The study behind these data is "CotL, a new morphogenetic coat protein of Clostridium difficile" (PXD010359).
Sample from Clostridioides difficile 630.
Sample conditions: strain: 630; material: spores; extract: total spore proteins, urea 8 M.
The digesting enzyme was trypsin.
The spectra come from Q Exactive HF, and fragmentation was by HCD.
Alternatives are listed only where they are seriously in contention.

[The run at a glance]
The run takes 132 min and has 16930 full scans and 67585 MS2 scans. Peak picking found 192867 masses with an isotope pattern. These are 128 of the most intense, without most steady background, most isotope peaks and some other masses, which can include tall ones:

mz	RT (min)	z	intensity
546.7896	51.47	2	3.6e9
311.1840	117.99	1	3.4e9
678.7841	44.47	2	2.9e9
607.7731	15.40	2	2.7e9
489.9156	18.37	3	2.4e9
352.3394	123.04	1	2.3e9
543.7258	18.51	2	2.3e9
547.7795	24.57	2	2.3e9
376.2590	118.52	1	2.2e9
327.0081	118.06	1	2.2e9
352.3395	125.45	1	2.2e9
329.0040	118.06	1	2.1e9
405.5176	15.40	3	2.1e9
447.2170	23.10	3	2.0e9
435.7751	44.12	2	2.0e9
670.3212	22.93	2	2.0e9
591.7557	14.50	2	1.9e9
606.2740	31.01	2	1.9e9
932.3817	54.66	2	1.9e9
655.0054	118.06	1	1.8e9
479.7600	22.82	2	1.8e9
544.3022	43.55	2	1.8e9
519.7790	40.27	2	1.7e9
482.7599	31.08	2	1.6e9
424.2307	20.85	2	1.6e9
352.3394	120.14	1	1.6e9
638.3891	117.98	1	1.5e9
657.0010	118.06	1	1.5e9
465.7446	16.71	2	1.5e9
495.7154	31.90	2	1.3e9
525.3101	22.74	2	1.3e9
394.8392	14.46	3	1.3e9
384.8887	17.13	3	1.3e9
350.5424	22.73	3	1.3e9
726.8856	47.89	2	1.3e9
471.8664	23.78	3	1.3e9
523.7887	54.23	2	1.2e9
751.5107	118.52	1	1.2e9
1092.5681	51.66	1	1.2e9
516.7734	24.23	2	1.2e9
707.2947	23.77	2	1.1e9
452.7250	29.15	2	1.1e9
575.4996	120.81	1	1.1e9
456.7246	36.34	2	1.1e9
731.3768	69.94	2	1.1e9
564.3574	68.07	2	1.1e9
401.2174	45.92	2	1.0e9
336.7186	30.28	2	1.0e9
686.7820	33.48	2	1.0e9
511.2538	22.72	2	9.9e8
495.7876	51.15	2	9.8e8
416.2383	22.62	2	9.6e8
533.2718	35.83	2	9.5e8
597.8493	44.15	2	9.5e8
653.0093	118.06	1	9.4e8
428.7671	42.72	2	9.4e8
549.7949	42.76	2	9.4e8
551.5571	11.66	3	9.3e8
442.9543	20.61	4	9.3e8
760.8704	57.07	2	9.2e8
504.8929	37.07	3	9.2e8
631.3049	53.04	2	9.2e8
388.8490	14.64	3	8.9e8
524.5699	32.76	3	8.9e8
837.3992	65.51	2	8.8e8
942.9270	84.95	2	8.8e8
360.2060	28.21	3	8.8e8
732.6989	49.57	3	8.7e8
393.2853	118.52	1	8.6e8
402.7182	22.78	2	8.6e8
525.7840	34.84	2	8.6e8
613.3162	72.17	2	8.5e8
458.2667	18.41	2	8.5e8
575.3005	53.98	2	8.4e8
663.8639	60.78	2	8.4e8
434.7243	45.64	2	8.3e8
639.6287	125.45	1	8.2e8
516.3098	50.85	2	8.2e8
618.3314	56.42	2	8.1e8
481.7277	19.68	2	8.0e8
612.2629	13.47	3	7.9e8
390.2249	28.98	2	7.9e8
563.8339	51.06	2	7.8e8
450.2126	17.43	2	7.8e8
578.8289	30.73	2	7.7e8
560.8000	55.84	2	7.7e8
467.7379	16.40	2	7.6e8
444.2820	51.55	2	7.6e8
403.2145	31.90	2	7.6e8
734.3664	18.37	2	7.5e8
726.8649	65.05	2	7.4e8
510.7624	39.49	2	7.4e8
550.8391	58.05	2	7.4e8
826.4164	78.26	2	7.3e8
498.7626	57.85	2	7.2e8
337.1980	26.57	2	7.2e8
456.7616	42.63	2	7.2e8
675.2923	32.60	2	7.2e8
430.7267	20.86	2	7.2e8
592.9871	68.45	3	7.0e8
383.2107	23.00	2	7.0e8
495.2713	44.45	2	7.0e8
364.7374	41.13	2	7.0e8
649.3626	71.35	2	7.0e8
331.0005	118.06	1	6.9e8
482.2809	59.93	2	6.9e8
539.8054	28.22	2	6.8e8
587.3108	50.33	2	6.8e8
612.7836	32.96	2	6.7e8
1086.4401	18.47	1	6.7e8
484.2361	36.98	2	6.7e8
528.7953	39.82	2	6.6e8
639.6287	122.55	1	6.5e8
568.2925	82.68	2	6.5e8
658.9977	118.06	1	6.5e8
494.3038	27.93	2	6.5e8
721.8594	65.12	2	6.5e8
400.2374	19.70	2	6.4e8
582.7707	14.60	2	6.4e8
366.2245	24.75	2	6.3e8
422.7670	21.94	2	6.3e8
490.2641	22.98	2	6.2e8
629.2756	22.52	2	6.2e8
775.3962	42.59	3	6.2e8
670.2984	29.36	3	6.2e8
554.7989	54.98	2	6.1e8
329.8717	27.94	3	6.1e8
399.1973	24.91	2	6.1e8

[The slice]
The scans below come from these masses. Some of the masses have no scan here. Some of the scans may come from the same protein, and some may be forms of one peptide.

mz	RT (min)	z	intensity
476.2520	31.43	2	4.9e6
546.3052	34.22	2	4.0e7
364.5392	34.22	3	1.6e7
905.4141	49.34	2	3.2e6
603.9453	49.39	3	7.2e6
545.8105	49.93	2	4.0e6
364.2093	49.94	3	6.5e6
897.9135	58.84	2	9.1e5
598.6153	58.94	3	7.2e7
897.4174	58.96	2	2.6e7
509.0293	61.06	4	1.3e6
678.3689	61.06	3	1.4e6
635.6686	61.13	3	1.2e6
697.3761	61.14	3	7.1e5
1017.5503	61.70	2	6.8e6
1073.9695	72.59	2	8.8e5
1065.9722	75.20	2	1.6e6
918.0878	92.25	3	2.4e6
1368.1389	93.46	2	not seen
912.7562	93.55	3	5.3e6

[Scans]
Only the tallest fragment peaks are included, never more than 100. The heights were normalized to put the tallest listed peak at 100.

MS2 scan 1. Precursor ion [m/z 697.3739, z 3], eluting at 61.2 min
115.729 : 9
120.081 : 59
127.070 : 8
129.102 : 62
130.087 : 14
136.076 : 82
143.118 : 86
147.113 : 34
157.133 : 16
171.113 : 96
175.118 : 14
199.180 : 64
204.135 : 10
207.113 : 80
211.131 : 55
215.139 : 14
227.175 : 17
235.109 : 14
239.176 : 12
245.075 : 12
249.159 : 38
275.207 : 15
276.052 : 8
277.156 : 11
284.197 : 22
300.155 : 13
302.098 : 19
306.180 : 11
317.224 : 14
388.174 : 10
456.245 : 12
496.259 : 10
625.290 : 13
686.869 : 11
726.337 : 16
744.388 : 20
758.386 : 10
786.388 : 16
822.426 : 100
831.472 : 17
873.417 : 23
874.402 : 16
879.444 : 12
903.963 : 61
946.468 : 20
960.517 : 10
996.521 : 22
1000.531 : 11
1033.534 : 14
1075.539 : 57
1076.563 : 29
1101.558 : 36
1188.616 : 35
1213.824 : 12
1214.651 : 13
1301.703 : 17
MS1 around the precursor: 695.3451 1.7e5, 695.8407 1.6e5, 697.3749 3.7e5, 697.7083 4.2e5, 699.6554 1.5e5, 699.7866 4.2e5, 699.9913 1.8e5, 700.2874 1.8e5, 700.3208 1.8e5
Matched peaks: {"147.113": "y1", "275.207": "y2", "831.472": "y6", "1075.539": "y8", "1188.616": "y9", "1301.703": "y10", "686.869": "y11²⁺", "744.388": "y12²⁺", "822.426": "y14²⁺", "903.963": "y15²⁺", "960.517": "y16²⁺", "171.113": "b2", "284.197": "b3", "129.102": "y1-H2O", "130.087": "y1-NH3", "143.118": "a2", "199.180": "internal-LI-CO", "227.175": "internal-LI", "245.075": "internal-ED", "249.159": "internal-LY-CO", "277.156": "internal-LY", "300.155": "internal-DAL", "136.076": "immonium Y"}
Best candidate: VALYGVDALIEDK[Carbamidomethyl]NEQKK 0.55 / VALYGVDALIEDKNE[Carbamidomethyl]QKK 0.15 / something unlisted 0.30
The doubt is over which residue is modified.

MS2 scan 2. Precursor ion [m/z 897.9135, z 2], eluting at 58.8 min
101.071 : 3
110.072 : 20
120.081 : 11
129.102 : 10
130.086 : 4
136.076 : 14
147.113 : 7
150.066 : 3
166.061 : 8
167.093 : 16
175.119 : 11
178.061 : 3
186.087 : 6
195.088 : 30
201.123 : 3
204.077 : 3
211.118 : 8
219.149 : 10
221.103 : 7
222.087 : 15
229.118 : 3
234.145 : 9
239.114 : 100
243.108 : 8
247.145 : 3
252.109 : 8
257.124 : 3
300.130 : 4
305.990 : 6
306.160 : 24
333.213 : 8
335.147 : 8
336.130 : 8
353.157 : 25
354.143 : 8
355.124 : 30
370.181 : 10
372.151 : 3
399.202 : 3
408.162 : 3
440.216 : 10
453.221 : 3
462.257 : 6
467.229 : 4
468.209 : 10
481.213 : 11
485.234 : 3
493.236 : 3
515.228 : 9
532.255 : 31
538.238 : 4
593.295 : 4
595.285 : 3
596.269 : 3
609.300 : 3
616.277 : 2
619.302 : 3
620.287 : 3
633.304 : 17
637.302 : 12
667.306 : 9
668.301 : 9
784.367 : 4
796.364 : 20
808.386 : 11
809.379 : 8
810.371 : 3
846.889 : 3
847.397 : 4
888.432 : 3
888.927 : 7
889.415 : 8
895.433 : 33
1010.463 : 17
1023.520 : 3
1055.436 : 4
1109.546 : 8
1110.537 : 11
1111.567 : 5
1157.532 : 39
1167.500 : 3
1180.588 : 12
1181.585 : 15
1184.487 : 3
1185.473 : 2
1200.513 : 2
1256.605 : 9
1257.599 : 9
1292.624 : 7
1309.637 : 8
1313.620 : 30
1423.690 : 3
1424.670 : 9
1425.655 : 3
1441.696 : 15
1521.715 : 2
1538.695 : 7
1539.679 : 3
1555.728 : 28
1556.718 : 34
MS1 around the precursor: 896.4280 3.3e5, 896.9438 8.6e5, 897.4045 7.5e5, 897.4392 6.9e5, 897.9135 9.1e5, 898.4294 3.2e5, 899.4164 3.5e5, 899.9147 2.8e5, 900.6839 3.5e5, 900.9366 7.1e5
Matched peaks: {"175.119": "y1", "306.160": "y2", "532.255": "y4", "633.304": "y5", "796.364": "y6", "895.433": "y7", "1010.463": "y8", "1157.532": "y9", "1256.605": "y10", "1313.620": "y11", "1441.696": "y12", "1555.728": "y13", "846.889": "y14²⁺", "239.114": "b2", "353.157": "b3", "481.213": "b4", "538.238": "b5", "637.302": "b6", "784.367": "b7", "810.371": "b14²⁺", "515.228": "y4-NH3", "616.277": "y5-NH3", "1424.670": "y12-NH3", "1538.695": "y13-NH3", "221.103": "b2-H2O", "335.147": "b3-H2O", "336.130": "b3-NH3", "619.302": "b6-H2O", "620.287": "b6-NH3", "211.118": "a2", "453.221": "a4", "186.087": "internal-QG", "219.149": "internal-VF-CO", "243.108": "internal-NQ", "247.145": "internal-VF", "252.109": "internal-HN", "300.130": "internal-NQG", "399.202": "internal-NQGV", "101.071": "immonium Q", "110.072": "immonium H", "120.081": "immonium F", "136.076": "immonium Y", "847.397": "y14²⁺ 13C", "1257.599": "y10 13C", "1556.718": "y13 13C"}
Best candidate: THNQGVFDVYTPEMR as its M+1 isotope 0.99

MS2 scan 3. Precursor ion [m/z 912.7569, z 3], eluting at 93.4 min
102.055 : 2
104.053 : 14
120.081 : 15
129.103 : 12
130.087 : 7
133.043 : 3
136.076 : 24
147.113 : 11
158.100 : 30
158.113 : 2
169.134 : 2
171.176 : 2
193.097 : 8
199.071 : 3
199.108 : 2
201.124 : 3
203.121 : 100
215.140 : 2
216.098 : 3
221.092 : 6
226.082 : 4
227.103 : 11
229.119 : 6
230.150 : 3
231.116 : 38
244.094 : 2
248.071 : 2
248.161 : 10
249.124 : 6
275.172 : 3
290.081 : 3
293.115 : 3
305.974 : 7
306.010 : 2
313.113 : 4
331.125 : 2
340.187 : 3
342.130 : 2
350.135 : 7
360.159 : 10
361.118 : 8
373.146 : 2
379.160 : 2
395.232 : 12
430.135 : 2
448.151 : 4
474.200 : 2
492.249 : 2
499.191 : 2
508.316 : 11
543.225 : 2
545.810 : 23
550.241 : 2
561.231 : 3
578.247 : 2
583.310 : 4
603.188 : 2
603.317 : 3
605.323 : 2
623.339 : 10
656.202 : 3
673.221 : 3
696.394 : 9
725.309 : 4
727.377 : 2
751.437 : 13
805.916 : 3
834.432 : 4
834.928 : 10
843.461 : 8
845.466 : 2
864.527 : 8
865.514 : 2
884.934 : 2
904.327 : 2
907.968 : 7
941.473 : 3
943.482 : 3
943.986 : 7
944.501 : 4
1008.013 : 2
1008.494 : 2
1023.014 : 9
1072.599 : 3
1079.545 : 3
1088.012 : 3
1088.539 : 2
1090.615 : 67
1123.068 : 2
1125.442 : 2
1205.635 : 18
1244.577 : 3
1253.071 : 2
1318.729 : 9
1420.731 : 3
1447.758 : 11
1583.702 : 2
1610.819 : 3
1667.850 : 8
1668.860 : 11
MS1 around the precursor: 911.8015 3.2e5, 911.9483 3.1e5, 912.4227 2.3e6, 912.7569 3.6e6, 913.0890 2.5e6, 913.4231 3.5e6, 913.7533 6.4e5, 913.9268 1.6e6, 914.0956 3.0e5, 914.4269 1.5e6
Matched peaks: {"147.113": "y1", "248.161": "y2", "395.232": "y3", "508.316": "y4", "623.339": "y5", "751.437": "y6", "864.527": "y7", "1090.615": "y9", "545.810": "y9²⁺", "1205.635": "y10", "603.317": "y10²⁺", "1318.729": "y11", "1447.758": "y12", "1610.819": "y13", "805.916": "y13²⁺", "1667.850": "y14", "834.432": "y14²⁺", "907.968": "y15²⁺", "943.482": "y16²⁺", "1008.013": "y17²⁺", "1088.012": "y18²⁺", "1253.071": "y21²⁺", "231.116": "b2", "360.159": "b3", "474.200": "b4", "561.231": "b5", "1125.442": "b10", "1244.577": "b21²⁺", "129.103": "y1-H2O", "130.087": "y1-NH3", "230.150": "y2-H2O", "605.323": "y5-H2O", "1072.599": "y9-H2O", "543.225": "b5-H2O", "904.327": "b8-NH3", "203.121": "a2", "193.097": "internal-GY-CO", "199.108": "internal-PE-CO", "201.124": "internal-VE-CO", "216.098": "internal-EN-CO", "221.092": "internal-GY", "226.082": "internal-EN-H2O", "227.103": "internal-PE", "229.119": "internal-VE", "244.094": "internal-EN", "248.071": "internal-SC[Carbamidomethyl]", "249.124": "internal-FT", "290.081": "internal-C[Carbamidomethyl]E", "293.115": "internal-YE", "313.113": "internal-ENS-H2O", "331.125": "internal-ENS", "340.187": "internal-PEI", "342.130": "internal-DPE", "350.135": "internal-GYE", "361.118": "internal-C[Carbamidomethyl]EA", "448.151": "internal-SC[Carbamidomethyl]EA", "583.310": "internal-PEIKD", "696.394": "internal-PEIKDI", "102.055": "immonium E", "104.053": "immonium M", "120.081": "immonium F", "133.043": "immonium C(cam)", "136.076": "immonium Y", "834.928": "y14²⁺ 13C", "943.986": "y16²⁺ 13C", "1668.860": "y14 13C"}
Best candidate: MVENSC[Carbamidomethyl]EAFGYELDPEIKDIFTK as its M+1 isotope 0.99

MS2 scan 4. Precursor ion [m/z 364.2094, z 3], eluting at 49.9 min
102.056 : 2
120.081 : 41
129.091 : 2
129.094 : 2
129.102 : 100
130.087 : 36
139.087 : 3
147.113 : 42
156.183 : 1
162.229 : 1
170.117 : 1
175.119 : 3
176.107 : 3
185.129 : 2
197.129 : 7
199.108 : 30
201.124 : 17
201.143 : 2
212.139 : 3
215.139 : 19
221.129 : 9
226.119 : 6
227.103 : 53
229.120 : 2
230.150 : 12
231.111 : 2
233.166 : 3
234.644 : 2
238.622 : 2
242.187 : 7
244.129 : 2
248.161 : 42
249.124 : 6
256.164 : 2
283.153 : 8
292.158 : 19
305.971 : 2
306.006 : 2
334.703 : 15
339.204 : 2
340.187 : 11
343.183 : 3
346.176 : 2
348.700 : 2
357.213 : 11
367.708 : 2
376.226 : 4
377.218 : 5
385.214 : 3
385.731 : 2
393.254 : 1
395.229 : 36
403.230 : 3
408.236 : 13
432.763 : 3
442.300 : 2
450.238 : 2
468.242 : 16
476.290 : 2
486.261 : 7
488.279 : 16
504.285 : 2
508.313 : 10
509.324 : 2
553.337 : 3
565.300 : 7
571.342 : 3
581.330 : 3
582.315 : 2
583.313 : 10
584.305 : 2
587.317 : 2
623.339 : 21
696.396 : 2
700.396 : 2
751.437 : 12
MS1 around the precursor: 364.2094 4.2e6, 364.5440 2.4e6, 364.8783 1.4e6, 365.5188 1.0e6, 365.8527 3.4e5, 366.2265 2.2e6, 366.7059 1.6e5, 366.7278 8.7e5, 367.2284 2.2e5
Matched peaks: {"147.113": "y1", "248.161": "y2", "395.229": "y3", "508.313": "y4", "623.339": "y5", "751.437": "y6", "376.226": "y6²⁺", "432.763": "y7²⁺", "227.103": "b2", "340.187": "b3", "234.644": "b4²⁺", "583.313": "b5", "292.158": "b5²⁺", "696.396": "b6", "348.700": "b6²⁺", "129.102": "y1-H2O", "130.087": "y1-NH3", "230.150": "y2-H2O", "377.218": "y3-H2O", "367.708": "y6-NH3²⁺", "488.279": "y8-H2O²⁺", "565.300": "b5-H2O", "283.153": "b5-H2O²⁺", "199.108": "a2", "201.124": "internal-DI-CO", "221.129": "internal-FT-CO", "229.120": "internal-DI", "231.111": "internal-FT-H2O", "242.187": "internal-IK", "244.129": "internal-KD", "249.124": "internal-FT", "357.213": "internal-IKD", "504.285": "internal-KDIF", "102.056": "immonium E", "120.081": "immonium F"}
Best candidate: PEIKDIFTK 0.99

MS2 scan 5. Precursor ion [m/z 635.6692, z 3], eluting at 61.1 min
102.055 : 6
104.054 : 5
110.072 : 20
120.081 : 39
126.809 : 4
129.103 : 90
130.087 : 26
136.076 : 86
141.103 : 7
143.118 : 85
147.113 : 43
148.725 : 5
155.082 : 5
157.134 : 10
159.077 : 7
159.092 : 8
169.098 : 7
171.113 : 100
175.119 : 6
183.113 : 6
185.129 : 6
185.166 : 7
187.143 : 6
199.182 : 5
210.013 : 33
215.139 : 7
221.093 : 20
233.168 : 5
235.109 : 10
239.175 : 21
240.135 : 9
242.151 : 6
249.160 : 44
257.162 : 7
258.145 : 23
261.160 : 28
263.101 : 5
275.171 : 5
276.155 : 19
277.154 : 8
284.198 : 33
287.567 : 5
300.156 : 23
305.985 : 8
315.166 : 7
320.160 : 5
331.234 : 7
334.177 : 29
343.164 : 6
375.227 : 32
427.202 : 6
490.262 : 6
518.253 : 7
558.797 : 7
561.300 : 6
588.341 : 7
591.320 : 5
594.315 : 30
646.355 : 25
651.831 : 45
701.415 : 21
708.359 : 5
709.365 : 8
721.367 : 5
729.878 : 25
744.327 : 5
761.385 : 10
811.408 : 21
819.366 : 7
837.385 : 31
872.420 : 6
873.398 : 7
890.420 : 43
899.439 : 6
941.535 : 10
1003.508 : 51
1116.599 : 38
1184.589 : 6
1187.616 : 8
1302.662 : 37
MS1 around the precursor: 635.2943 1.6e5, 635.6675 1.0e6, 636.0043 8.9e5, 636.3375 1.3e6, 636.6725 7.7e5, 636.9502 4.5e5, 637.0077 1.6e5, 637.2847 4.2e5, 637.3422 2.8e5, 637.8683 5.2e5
Matched peaks: {"147.113": "y1", "275.171": "y2", "518.253": "y4", "646.355": "y5", "761.385": "y6", "890.420": "y7", "1003.508": "y8", "1116.599": "y9", "558.797": "y9²⁺", "1187.616": "y10", "594.315": "y10²⁺", "1302.662": "y11", "651.831": "y11²⁺", "729.878": "y13²⁺", "811.408": "y14²⁺", "171.113": "b2", "284.198": "b3", "129.103": "y1-H2O", "130.087": "y1-NH3", "257.162": "y2-H2O", "258.145": "y2-NH3", "315.166": "y5-NH3²⁺", "872.420": "y7-H2O", "873.398": "y7-NH3", "721.367": "y13-NH3²⁺", "143.118": "a2", "157.134": "internal-AL-CO", "185.129": "internal-AL", "221.093": "internal-YG", "249.160": "internal-LY-CO", "277.154": "internal-LY", "300.156": "internal-DAL", "320.160": "internal-YGV", "334.177": "internal-LYG", "343.164": "internal-GVDA", "102.055": "immonium E", "136.076": "immonium Y"}
Best candidate: VALYGVDALIEDKNEQK 0.99

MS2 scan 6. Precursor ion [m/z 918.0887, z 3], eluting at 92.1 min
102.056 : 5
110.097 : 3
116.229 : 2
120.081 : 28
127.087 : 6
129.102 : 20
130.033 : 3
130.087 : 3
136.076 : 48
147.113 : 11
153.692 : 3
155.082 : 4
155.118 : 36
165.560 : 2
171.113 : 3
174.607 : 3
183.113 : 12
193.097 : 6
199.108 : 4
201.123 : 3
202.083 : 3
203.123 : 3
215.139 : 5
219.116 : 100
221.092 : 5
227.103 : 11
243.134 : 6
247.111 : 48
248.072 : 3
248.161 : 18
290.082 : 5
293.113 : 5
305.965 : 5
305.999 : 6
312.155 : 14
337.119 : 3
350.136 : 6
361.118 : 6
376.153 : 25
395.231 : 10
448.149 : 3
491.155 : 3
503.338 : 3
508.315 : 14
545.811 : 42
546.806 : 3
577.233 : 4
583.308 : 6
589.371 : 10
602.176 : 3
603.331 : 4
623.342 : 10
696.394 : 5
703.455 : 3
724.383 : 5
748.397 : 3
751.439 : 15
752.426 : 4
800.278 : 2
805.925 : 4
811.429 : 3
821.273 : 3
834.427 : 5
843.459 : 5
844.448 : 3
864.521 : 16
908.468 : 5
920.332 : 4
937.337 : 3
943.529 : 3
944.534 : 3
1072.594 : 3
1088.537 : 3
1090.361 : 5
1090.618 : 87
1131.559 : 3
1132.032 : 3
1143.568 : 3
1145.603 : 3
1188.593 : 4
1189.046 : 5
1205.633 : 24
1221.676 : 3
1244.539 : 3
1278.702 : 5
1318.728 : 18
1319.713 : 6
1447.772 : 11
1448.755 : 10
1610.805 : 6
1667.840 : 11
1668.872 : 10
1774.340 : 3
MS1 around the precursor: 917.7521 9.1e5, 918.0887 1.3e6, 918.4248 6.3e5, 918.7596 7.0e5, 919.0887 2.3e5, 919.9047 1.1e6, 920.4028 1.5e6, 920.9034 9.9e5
Matched peaks: {"147.113": "y1", "248.161": "y2", "395.231": "y3", "508.315": "y4", "623.342": "y5", "751.439": "y6", "864.521": "y7", "1090.618": "y9", "545.811": "y9²⁺", "1205.633": "y10", "603.331": "y10²⁺", "1318.728": "y11", "1447.772": "y12", "724.383": "y12²⁺", "805.925": "y13²⁺", "1667.840": "y14", "834.427": "y14²⁺", "247.111": "b2", "376.153": "b3", "577.233": "b5", "937.337": "b8", "129.102": "y1-H2O", "130.087": "y1-NH3", "1072.594": "y9-H2O", "183.113": "b2-CH4SO", "312.155": "b3-CH4SO", "219.116": "a2", "193.097": "internal-GY-CO", "199.108": "internal-PE-CO", "202.083": "internal-NS", "215.139": "internal-EL-CO", "221.092": "internal-GY", "227.103": "internal-PE", "243.134": "internal-EL", "248.072": "internal-SC[Carbamidomethyl]", "290.082": "internal-C[Carbamidomethyl]E", "293.113": "internal-YE", "350.136": "internal-GYE", "361.118": "internal-C[Carbamidomethyl]EA", "448.149": "internal-SC[Carbamidomethyl]EA", "491.155": "internal-ENSC[Carbamidomethyl]", "583.308": "internal-PEIKD", "696.394": "internal-PEIKDI", "102.056": "immonium E", "120.081": "immonium F", "136.076": "immonium Y"}
Best candidate: M[Oxidation]VENSC[Carbamidomethyl]EAFGYELDPEIKDIFTK as its M+1 isotope 0.99

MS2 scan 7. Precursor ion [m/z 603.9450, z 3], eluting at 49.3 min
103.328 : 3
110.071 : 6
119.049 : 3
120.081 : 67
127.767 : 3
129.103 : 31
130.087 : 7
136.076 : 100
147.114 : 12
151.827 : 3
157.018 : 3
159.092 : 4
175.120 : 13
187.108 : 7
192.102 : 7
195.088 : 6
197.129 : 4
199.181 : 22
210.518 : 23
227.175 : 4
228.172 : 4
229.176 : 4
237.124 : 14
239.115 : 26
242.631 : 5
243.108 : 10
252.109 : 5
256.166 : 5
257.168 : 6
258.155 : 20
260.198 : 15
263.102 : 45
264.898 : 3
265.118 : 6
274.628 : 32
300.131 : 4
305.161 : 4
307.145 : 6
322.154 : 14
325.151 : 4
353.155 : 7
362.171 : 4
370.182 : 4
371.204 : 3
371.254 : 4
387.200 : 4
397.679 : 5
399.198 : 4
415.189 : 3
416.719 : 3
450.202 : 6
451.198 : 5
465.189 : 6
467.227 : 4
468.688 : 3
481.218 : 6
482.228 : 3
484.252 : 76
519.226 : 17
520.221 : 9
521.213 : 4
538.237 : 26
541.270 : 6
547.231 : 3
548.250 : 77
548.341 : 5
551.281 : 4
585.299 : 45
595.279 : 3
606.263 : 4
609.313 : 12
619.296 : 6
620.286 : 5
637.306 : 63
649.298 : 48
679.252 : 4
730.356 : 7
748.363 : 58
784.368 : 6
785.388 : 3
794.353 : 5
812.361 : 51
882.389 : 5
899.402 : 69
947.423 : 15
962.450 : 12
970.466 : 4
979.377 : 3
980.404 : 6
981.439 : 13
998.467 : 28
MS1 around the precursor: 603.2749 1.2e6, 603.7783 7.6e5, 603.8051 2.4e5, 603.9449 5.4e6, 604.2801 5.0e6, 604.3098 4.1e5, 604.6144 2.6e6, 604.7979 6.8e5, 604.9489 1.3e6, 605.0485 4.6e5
Matched peaks: {"175.120": "y1", "322.154": "y2", "451.198": "y3", "548.250": "y4", "274.628": "y4²⁺", "649.298": "y5", "325.151": "y5²⁺", "812.361": "y6", "239.115": "b2", "353.155": "b3", "481.218": "b4", "538.237": "b5", "637.306": "b6", "784.368": "b7", "899.402": "b8", "450.202": "b8²⁺", "998.467": "b9", "258.155": "y2-CH4SO", "387.200": "y3-CH4SO", "484.252": "y4-CH4SO", "242.631": "y4-CH4SO²⁺", "585.299": "y5-CH4SO", "748.363": "y6-CH4SO", "794.353": "y6-H2O", "397.679": "y6-H2O²⁺", "520.221": "b5-H2O", "521.213": "b5-NH3", "619.296": "b6-H2O", "620.286": "b6-NH3", "981.439": "b9-NH3", "609.313": "a6", "237.124": "internal-YT-CO", "243.108": "internal-NQ", "252.109": "internal-HN", "263.102": "internal-FD", "265.118": "internal-YT", "300.131": "internal-NQG", "362.171": "internal-VFD", "399.198": "internal-NQGV", "110.071": "immonium H", "120.081": "immonium F", "136.076": "immonium Y"}
Best candidate: THNQGVFDVYTPEM[Oxidation]R 0.99

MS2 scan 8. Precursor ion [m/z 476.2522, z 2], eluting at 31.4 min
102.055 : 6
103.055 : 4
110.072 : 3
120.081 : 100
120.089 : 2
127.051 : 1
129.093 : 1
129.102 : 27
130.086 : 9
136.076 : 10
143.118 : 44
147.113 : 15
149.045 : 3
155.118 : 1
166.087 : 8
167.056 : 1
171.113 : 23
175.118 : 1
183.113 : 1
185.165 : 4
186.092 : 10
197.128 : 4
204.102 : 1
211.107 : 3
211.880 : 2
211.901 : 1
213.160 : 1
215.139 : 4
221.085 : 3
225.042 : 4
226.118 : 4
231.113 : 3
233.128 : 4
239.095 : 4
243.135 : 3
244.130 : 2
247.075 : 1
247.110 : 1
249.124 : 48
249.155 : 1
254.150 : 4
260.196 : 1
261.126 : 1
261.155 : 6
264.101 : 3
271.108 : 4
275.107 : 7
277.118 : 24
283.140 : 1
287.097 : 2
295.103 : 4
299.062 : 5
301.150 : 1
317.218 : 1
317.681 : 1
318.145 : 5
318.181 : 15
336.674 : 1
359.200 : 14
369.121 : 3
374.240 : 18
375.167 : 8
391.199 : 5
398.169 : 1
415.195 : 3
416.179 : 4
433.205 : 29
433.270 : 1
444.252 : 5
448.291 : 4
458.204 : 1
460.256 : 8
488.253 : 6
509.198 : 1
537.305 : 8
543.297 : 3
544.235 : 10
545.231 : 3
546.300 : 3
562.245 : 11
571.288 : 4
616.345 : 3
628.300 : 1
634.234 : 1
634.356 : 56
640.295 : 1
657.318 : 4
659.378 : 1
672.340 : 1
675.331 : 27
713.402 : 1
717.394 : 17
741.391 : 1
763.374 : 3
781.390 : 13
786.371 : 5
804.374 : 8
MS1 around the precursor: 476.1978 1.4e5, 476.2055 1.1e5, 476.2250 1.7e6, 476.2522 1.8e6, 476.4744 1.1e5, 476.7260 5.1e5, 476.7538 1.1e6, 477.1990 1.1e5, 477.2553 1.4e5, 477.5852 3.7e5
Matched peaks: {"147.113": "y1", "260.196": "y2", "317.218": "y3", "374.240": "y4", "537.305": "y5", "634.356": "y6", "317.681": "y6²⁺", "781.390": "y7", "391.199": "y7²⁺", "171.113": "b2", "318.145": "b3", "415.195": "b4", "129.102": "y1-H2O", "130.086": "y1-NH3", "717.394": "y7-CH4SO", "359.200": "y7-CH4SO²⁺", "254.150": "b3-CH4SO", "571.288": "b6-CH4SO", "741.391": "b8-CH4SO", "143.118": "a2", "444.252": "prec-CH4SO²⁺", "375.167": "internal-PYGG", "488.253": "internal-PYGGI", "136.076": "immonium Y"}
Best candidate: AVM[Oxidation]PYGGIK 0.99

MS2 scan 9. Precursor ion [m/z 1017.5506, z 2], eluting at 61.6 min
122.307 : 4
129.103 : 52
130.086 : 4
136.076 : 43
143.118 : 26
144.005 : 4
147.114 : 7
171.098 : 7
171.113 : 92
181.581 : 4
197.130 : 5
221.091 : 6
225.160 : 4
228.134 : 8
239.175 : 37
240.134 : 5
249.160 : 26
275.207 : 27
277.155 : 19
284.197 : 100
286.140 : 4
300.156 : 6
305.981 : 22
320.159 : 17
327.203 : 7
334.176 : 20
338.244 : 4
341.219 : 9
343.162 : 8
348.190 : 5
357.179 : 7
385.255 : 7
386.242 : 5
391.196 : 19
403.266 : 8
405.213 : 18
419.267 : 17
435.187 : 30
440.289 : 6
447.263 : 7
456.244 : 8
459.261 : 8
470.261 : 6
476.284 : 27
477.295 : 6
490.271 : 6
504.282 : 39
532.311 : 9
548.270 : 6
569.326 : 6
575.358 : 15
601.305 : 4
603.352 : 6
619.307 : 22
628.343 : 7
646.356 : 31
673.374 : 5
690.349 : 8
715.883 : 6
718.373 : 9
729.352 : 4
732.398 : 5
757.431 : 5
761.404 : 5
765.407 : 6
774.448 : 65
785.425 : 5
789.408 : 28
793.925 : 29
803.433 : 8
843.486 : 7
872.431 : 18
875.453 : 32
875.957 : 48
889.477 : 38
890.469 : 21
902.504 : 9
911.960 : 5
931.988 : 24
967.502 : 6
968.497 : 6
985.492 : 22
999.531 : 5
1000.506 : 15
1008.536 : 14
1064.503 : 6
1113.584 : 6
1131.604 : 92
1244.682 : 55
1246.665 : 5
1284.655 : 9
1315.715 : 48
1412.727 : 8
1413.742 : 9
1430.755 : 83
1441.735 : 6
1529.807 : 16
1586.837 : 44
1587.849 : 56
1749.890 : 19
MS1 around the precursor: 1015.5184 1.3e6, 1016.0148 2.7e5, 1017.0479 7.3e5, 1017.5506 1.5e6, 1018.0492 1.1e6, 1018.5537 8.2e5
Matched peaks: {"147.114": "y1", "275.207": "y2", "403.266": "y3", "532.311": "y4", "646.356": "y5", "774.448": "y6", "889.477": "y7", "1131.604": "y9", "1244.682": "y10", "1315.715": "y11", "1430.755": "y12", "715.883": "y12²⁺", "1529.807": "y13", "765.407": "y13²⁺", "1586.837": "y14", "793.925": "y14²⁺", "1749.890": "y15", "875.453": "y15²⁺", "931.988": "y16²⁺", "967.502": "y17²⁺", "171.113": "b2", "284.197": "b3", "447.263": "b4", "504.282": "b5", "603.352": "b6", "718.373": "b7", "789.408": "b8", "902.504": "b9", "129.103": "y1-H2O", "130.086": "y1-NH3", "385.255": "y3-H2O", "386.242": "y3-NH3", "628.343": "y5-H2O", "757.431": "y6-NH3", "872.431": "y7-NH3", "1000.506": "y8-H2O", "1113.584": "y9-H2O", "1412.727": "y12-H2O", "1413.742": "y12-NH3", "785.425": "y14-NH3²⁺", "143.118": "a2", "419.267": "a4", "476.284": "a5", "575.358": "a6", "1008.536": "prec-NH3²⁺", "221.091": "internal-YG", "249.160": "internal-LY-CO", "277.155": "internal-LY", "286.140": "internal-VDA", "300.156": "internal-DAL", "320.159": "internal-YGV", "334.176": "internal-LYG", "343.162": "internal-GVDA", "348.190": "internal-ALY", "405.213": "internal-ALYG", "435.187": "internal-YGVD", "136.076": "immonium Y", "875.957": "y15²⁺ 13C", "1587.849": "y14 13C"}
Best candidate: VALYGVDALIEDKNEQKK as its M+1 isotope 0.99

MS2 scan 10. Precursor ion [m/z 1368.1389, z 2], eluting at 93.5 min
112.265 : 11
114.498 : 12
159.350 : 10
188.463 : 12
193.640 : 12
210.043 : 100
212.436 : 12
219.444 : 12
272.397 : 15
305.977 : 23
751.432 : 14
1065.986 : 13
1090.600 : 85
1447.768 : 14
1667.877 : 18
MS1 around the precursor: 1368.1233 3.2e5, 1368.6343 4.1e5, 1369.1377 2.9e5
Matched peaks: {"751.432": "y6", "1090.600": "y9", "1447.768": "y12", "1667.877": "y14"}
Best candidate: MVENSC[Carbamidomethyl]EAFGYELDPEIKDIFTK 0.60 / something unlisted 0.40

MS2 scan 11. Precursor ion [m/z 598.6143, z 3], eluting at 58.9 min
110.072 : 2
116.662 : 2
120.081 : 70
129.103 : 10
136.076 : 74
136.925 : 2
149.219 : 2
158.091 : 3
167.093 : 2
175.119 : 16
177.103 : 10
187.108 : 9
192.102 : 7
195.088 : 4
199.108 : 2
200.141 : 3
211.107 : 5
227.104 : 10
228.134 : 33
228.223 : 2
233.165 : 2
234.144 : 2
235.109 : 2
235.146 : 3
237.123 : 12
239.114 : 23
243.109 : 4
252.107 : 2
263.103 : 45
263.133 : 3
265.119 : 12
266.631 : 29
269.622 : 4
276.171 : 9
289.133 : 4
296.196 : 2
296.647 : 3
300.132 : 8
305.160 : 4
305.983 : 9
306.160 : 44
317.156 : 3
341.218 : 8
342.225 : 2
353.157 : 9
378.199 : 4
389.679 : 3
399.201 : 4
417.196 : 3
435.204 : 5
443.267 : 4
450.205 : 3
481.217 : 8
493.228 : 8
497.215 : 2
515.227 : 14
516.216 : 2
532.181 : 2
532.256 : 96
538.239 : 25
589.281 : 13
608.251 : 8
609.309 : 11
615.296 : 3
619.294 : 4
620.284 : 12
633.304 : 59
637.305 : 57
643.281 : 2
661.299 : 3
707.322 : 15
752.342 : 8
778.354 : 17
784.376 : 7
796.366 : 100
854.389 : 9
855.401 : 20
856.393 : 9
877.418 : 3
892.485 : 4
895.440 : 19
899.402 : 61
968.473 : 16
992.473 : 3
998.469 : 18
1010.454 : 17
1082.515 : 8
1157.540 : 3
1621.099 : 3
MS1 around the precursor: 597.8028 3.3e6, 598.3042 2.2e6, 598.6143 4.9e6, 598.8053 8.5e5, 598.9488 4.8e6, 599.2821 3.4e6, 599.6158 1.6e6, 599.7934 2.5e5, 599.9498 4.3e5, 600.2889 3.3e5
Against scan 7, this peptide measures about 15.99 Da lighter. Recurring here: scan 7's b4, b5, b6, b7, b8, b8²⁺, b9 and y1. Shifted by that mass, divided by the ion's charge: scan 7's y2 to 306.160, y3 to 435.204, y4 to 532.256, y4²⁺ to 266.631, y5 to 633.304.
Matched peaks: {"175.119": "y1", "306.160": "y2", "435.204": "y3", "532.256": "y4", "266.631": "y4²⁺", "633.304": "y5", "317.156": "y5²⁺", "796.366": "y6", "895.440": "y7", "1010.454": "y8", "1157.540": "y9", "239.114": "b2", "353.157": "b3", "481.217": "b4", "538.239": "b5", "269.622": "b5²⁺", "637.305": "b6", "784.376": "b7", "899.402": "b8", "450.205": "b8²⁺", "998.469": "b9", "158.091": "y1-NH3", "289.133": "y2-NH3", "417.196": "y3-H2O", "515.227": "y4-NH3", "615.296": "y5-H2O", "389.679": "y6-H2O²⁺", "877.418": "y7-H2O", "619.294": "b6-H2O", "620.284": "b6-NH3", "609.309": "a6", "199.108": "internal-TP", "227.104": "internal-PE", "235.109": "internal-FD-CO", "237.123": "internal-YT-CO", "243.109": "internal-NQ", "252.107": "internal-HN", "263.103": "internal-FD", "265.119": "internal-YT", "300.132": "internal-NQG", "399.201": "internal-NQGV", "110.072": "immonium H", "120.081": "immonium F", "136.076": "immonium Y"}
Best candidate: THNQGVFDVYTPEMR 0.99

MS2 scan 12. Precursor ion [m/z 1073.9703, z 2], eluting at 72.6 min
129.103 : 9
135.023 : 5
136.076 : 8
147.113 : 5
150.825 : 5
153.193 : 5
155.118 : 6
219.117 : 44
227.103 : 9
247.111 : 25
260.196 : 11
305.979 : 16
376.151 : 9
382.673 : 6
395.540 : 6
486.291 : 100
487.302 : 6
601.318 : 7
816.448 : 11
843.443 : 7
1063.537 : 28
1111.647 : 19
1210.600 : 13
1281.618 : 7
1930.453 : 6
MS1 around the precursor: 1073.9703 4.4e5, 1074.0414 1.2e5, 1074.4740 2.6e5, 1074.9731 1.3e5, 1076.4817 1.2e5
Matched peaks: {"147.113": "y1", "260.196": "y2", "486.291": "y4", "601.318": "y5", "843.443": "y7", "1063.537": "y9", "1210.600": "y10", "1281.618": "y11", "247.111": "b2", "376.151": "b3", "129.103": "y1-H2O", "219.117": "a2", "227.103": "internal-PE", "136.076": "immonium Y"}
Best candidate: M[Oxidation]VENSC[Carbamidomethyl]EAFGYELDPEIK 0.99

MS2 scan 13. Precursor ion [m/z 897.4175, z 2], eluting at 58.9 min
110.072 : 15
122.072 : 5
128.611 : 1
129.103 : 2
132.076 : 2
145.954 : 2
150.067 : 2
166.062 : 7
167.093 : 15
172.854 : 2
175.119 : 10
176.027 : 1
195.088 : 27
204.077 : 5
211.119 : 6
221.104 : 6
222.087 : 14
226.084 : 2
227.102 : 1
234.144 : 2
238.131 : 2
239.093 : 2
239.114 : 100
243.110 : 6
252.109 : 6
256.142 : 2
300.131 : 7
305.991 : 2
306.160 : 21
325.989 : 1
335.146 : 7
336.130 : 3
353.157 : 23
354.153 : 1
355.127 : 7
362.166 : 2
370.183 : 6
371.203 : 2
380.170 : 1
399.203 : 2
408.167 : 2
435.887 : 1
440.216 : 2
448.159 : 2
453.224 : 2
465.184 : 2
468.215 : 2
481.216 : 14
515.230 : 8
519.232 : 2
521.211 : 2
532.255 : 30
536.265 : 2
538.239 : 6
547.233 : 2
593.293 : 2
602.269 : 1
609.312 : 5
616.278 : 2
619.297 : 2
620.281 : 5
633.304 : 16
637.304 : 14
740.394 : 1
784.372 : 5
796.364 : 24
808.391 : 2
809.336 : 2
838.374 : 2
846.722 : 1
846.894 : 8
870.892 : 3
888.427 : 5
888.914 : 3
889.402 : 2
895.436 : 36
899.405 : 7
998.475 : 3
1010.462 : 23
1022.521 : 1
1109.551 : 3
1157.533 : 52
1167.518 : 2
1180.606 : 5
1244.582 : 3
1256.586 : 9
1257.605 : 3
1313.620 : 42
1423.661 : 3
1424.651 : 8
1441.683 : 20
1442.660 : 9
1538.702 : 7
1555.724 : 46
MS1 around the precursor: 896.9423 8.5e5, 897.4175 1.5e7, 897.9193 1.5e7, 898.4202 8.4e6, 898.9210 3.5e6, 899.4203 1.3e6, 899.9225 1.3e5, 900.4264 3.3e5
Same neutral mass as scan 11, at another charge and at about the same time. The peaks in common include scan 11's y1, y2, y4, y5, y6, y7, y8 and y9.
Matched peaks: {"175.119": "y1", "306.160": "y2", "532.255": "y4", "633.304": "y5", "796.364": "y6", "895.436": "y7", "1010.462": "y8", "1157.533": "y9", "1313.620": "y11", "1441.683": "y12", "1555.724": "y13", "846.894": "y14²⁺", "239.114": "b2", "353.157": "b3", "481.216": "b4", "538.239": "b5", "637.304": "b6", "784.372": "b7", "899.405": "b8", "998.475": "b9", "515.230": "y4-NH3", "616.278": "y5-NH3", "1423.661": "y12-H2O", "1424.651": "y12-NH3", "1538.702": "y13-NH3", "838.374": "y14-NH3²⁺", "221.104": "b2-H2O", "335.146": "b3-H2O", "336.130": "b3-NH3", "521.211": "b5-NH3", "619.297": "b6-H2O", "620.281": "b6-NH3", "1244.582": "b11-H2O", "211.119": "a2", "453.224": "a4", "609.312": "a6", "888.914": "prec-NH3²⁺", "227.102": "internal-PE", "243.110": "internal-NQ", "252.109": "internal-HN", "300.131": "internal-NQG", "380.170": "internal-HNQ", "110.072": "immonium H"}
Best candidate: THNQGVFDVYTPEMR 0.99

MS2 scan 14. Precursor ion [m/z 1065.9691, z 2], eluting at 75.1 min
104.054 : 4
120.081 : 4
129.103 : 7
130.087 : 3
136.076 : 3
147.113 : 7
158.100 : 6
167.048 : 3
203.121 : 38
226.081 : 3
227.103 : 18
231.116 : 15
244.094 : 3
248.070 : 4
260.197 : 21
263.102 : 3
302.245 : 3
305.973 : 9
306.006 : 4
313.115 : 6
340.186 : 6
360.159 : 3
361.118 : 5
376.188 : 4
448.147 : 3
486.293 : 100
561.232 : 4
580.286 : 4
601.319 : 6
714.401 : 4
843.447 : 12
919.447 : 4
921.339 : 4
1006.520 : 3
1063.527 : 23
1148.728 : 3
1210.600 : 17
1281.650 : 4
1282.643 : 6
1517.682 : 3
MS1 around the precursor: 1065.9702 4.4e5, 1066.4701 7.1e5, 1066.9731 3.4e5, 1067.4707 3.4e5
Relative to scan 12, the neutral mass is about 16.00 Da lighter. The peaks in common include that scan's y1, y2, y4, y5, y7, y9 and y10. Shifted by that mass: scan 12's b3 to 360.159.
Matched peaks: {"147.113": "y1", "260.197": "y2", "486.293": "y4", "601.319": "y5", "714.401": "y6", "843.447": "y7", "1063.527": "y9", "1210.600": "y10", "231.116": "b2", "360.159": "b3", "561.232": "b5", "921.339": "b8", "129.103": "y1-H2O", "130.087": "y1-NH3", "203.121": "a2", "226.081": "internal-EN-H2O", "227.103": "internal-PE", "244.094": "internal-EN", "248.070": "internal-SC[Carbamidomethyl]", "340.186": "internal-PEI", "361.118": "internal-C[Carbamidomethyl]EA", "448.147": "internal-SC[Carbamidomethyl]EA", "104.054": "immonium M", "120.081": "immonium F", "136.076": "immonium Y"}
Best candidate: MVENSC[Carbamidomethyl]EAFGYELDPEIK 0.99

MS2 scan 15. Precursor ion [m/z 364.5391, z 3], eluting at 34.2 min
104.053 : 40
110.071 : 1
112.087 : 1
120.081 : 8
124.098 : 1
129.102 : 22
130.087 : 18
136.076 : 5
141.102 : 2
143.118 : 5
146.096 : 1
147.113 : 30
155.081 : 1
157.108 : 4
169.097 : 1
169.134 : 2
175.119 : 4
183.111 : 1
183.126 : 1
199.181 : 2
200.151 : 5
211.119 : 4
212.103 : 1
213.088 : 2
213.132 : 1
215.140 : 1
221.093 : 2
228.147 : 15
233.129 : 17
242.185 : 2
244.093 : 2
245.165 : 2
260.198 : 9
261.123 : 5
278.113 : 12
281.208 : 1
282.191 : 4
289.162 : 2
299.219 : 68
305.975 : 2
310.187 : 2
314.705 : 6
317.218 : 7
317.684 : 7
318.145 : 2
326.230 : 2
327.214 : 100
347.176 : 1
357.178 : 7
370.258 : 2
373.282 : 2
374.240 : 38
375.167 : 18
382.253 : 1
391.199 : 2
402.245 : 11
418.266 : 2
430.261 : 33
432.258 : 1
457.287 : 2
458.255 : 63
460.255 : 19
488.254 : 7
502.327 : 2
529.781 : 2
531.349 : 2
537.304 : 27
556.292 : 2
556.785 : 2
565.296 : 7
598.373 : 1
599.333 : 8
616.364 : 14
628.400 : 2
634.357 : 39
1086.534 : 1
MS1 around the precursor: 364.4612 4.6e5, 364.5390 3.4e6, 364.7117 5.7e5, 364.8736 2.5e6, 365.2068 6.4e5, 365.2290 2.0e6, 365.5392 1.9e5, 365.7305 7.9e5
Relative to scan 8, the neutral mass is about 140.11 Da heavier. Shared peaks include scan 8's y1, y2, y3, y4, y5, y6 and y6²⁺. Moved by the same mass: that scan's b3 to 458.255 (b4 here).
Matched peaks: {"147.113": "y1", "260.198": "y2", "317.218": "y3", "374.240": "y4", "537.304": "y5", "634.357": "y6", "317.684": "y6²⁺", "228.147": "b2", "327.214": "b3", "458.255": "b4", "129.102": "y1-H2O", "130.087": "y1-NH3", "242.185": "y2-H2O", "211.119": "b2-NH3", "310.187": "b3-NH3", "200.151": "a2", "299.219": "a3", "430.261": "a4", "221.093": "internal-YG", "233.129": "internal-PY-CO", "261.123": "internal-PY", "278.113": "internal-YGG", "318.145": "internal-PYG", "375.167": "internal-PYGG", "391.199": "internal-YGGI", "488.254": "internal-PYGGI", "104.053": "immonium M", "112.087": "immonium R-NH3", "136.076": "immonium Y"}
Best candidate: RAVMPYGGIK 0.99

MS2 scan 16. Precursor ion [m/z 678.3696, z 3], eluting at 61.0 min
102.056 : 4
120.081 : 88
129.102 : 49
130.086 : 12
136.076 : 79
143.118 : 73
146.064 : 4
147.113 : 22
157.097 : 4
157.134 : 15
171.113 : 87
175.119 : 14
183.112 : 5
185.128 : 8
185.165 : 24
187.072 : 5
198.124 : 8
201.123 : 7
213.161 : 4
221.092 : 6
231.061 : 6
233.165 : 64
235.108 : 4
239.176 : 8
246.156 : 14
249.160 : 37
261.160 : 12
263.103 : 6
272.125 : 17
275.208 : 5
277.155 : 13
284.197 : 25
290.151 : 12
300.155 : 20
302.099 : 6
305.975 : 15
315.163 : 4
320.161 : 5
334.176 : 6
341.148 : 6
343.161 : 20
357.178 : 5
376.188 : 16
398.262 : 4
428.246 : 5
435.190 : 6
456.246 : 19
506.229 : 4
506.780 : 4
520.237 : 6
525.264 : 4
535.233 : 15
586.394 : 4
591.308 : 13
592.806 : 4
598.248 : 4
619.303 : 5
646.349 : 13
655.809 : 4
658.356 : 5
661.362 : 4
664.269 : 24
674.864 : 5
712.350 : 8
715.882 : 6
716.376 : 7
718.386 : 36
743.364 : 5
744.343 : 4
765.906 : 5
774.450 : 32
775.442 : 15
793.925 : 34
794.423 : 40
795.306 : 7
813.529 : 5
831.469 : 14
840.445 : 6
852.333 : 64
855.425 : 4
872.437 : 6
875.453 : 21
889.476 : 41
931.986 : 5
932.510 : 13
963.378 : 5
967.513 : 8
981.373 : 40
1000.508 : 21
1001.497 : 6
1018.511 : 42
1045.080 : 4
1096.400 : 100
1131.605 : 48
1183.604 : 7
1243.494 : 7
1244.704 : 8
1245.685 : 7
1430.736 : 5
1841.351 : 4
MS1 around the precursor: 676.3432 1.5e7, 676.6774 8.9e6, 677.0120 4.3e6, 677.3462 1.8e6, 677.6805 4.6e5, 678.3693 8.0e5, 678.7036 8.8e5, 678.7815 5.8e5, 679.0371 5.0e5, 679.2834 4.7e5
Compared with scan 5, the neutral mass is about 128.10 Da heavier. Recurring here: that scan's b2, b3 and y1. Shifted by that mass: that scan's y4 to 646.349 (y5 here), y5 to 774.450 (y6 here), y6 to 889.476 (y7 here), y7 to 1018.511 (y8 here), y8 to 1131.605 (y9 here).
Matched peaks: {"147.113": "y1", "275.208": "y2", "646.349": "y5", "774.450": "y6", "889.476": "y7", "1018.511": "y8", "1131.605": "y9", "1244.704": "y10", "658.356": "y11²⁺", "1430.736": "y12", "715.882": "y12²⁺", "793.925": "y14²⁺", "875.453": "y15²⁺", "931.986": "y16²⁺", "967.513": "y17²⁺", "171.113": "b2", "284.197": "b3", "718.386": "b7", "129.102": "y1-H2O", "130.086": "y1-NH3", "315.163": "y5-NH3²⁺", "872.437": "y7-NH3", "1000.508": "y8-H2O", "1001.497": "y8-NH3", "143.118": "a2", "272.125": "internal-GVD", "300.155": "internal-DAL", "320.161": "internal-YGV", "334.176": "internal-LYG", "343.161": "internal-GVDA", "435.190": "internal-YGVD", "102.056": "immonium E", "136.076": "immonium Y", "794.423": "y14²⁺ 13C"}
Best candidate: VALYGVDALIEDKNEQKK 0.99
Probable second peptide in the scan: LFDEGMEC[Carbamidomethyl]EAR (2+), giving y1 175.119, y2 246.156, b2 261.160, b3 376.188, y4 535.233, y5 664.269, y7 852.333, y8 981.373, y9 1096.400

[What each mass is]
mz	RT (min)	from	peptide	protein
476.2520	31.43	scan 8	AVM[Oxidation]PYGGIK	plfB
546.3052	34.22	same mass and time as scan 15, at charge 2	RAVMPYGGIK	plfB
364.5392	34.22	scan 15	RAVMPYGGIK	plfB
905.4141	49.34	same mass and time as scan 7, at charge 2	THNQGVFDVYTPEM[Oxidation]R	plfB
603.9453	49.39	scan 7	THNQGVFDVYTPEM[Oxidation]R	plfB
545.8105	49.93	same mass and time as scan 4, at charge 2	PEIKDIFTK	plfB
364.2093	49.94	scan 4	PEIKDIFTK	plfB
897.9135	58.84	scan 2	THNQGVFDVYTPEMR as its M+1 isotope	plfB
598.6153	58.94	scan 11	THNQGVFDVYTPEMR	plfB
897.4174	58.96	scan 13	THNQGVFDVYTPEMR	plfB
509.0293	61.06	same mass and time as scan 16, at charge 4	VALYGVDALIEDKNEQKK	plfB
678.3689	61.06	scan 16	VALYGVDALIEDKNEQKK	plfB
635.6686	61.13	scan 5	VALYGVDALIEDKNEQK	plfB
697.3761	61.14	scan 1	VALYGVDALIEDK[Carbamidomethyl]NEQKK (uncertain)	plfB, if the peptide is right
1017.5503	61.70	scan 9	VALYGVDALIEDKNEQKK as its M+1 isotope	plfB
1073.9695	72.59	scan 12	M[Oxidation]VENSC[Carbamidomethyl]EAFGYELDPEIK	plfB
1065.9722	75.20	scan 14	MVENSC[Carbamidomethyl]EAFGYELDPEIK	plfB
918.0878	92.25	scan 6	M[Oxidation]VENSC[Carbamidomethyl]EAFGYELDPEIKDIFTK as its M+1 isotope	plfB
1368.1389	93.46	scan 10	MVENSC[Carbamidomethyl]EAFGYELDPEIKDIFTK (uncertain)	plfB, if the peptide is right
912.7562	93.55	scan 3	MVENSC[Carbamidomethyl]EAFGYELDPEIKDIFTK as its M+1 isotope	plfB

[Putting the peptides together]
- Scans 2, 3, 4, 5, 6, 7, 8, 9, 11, 12, 13, 14, 15 and 16: 8 peptides of Formate acetyltransferase (plfB, Q189V5). These scans cover residues 100-132, 136-150 and 177-194 of its 743 residues. Scans 1 and 10 may belong here too.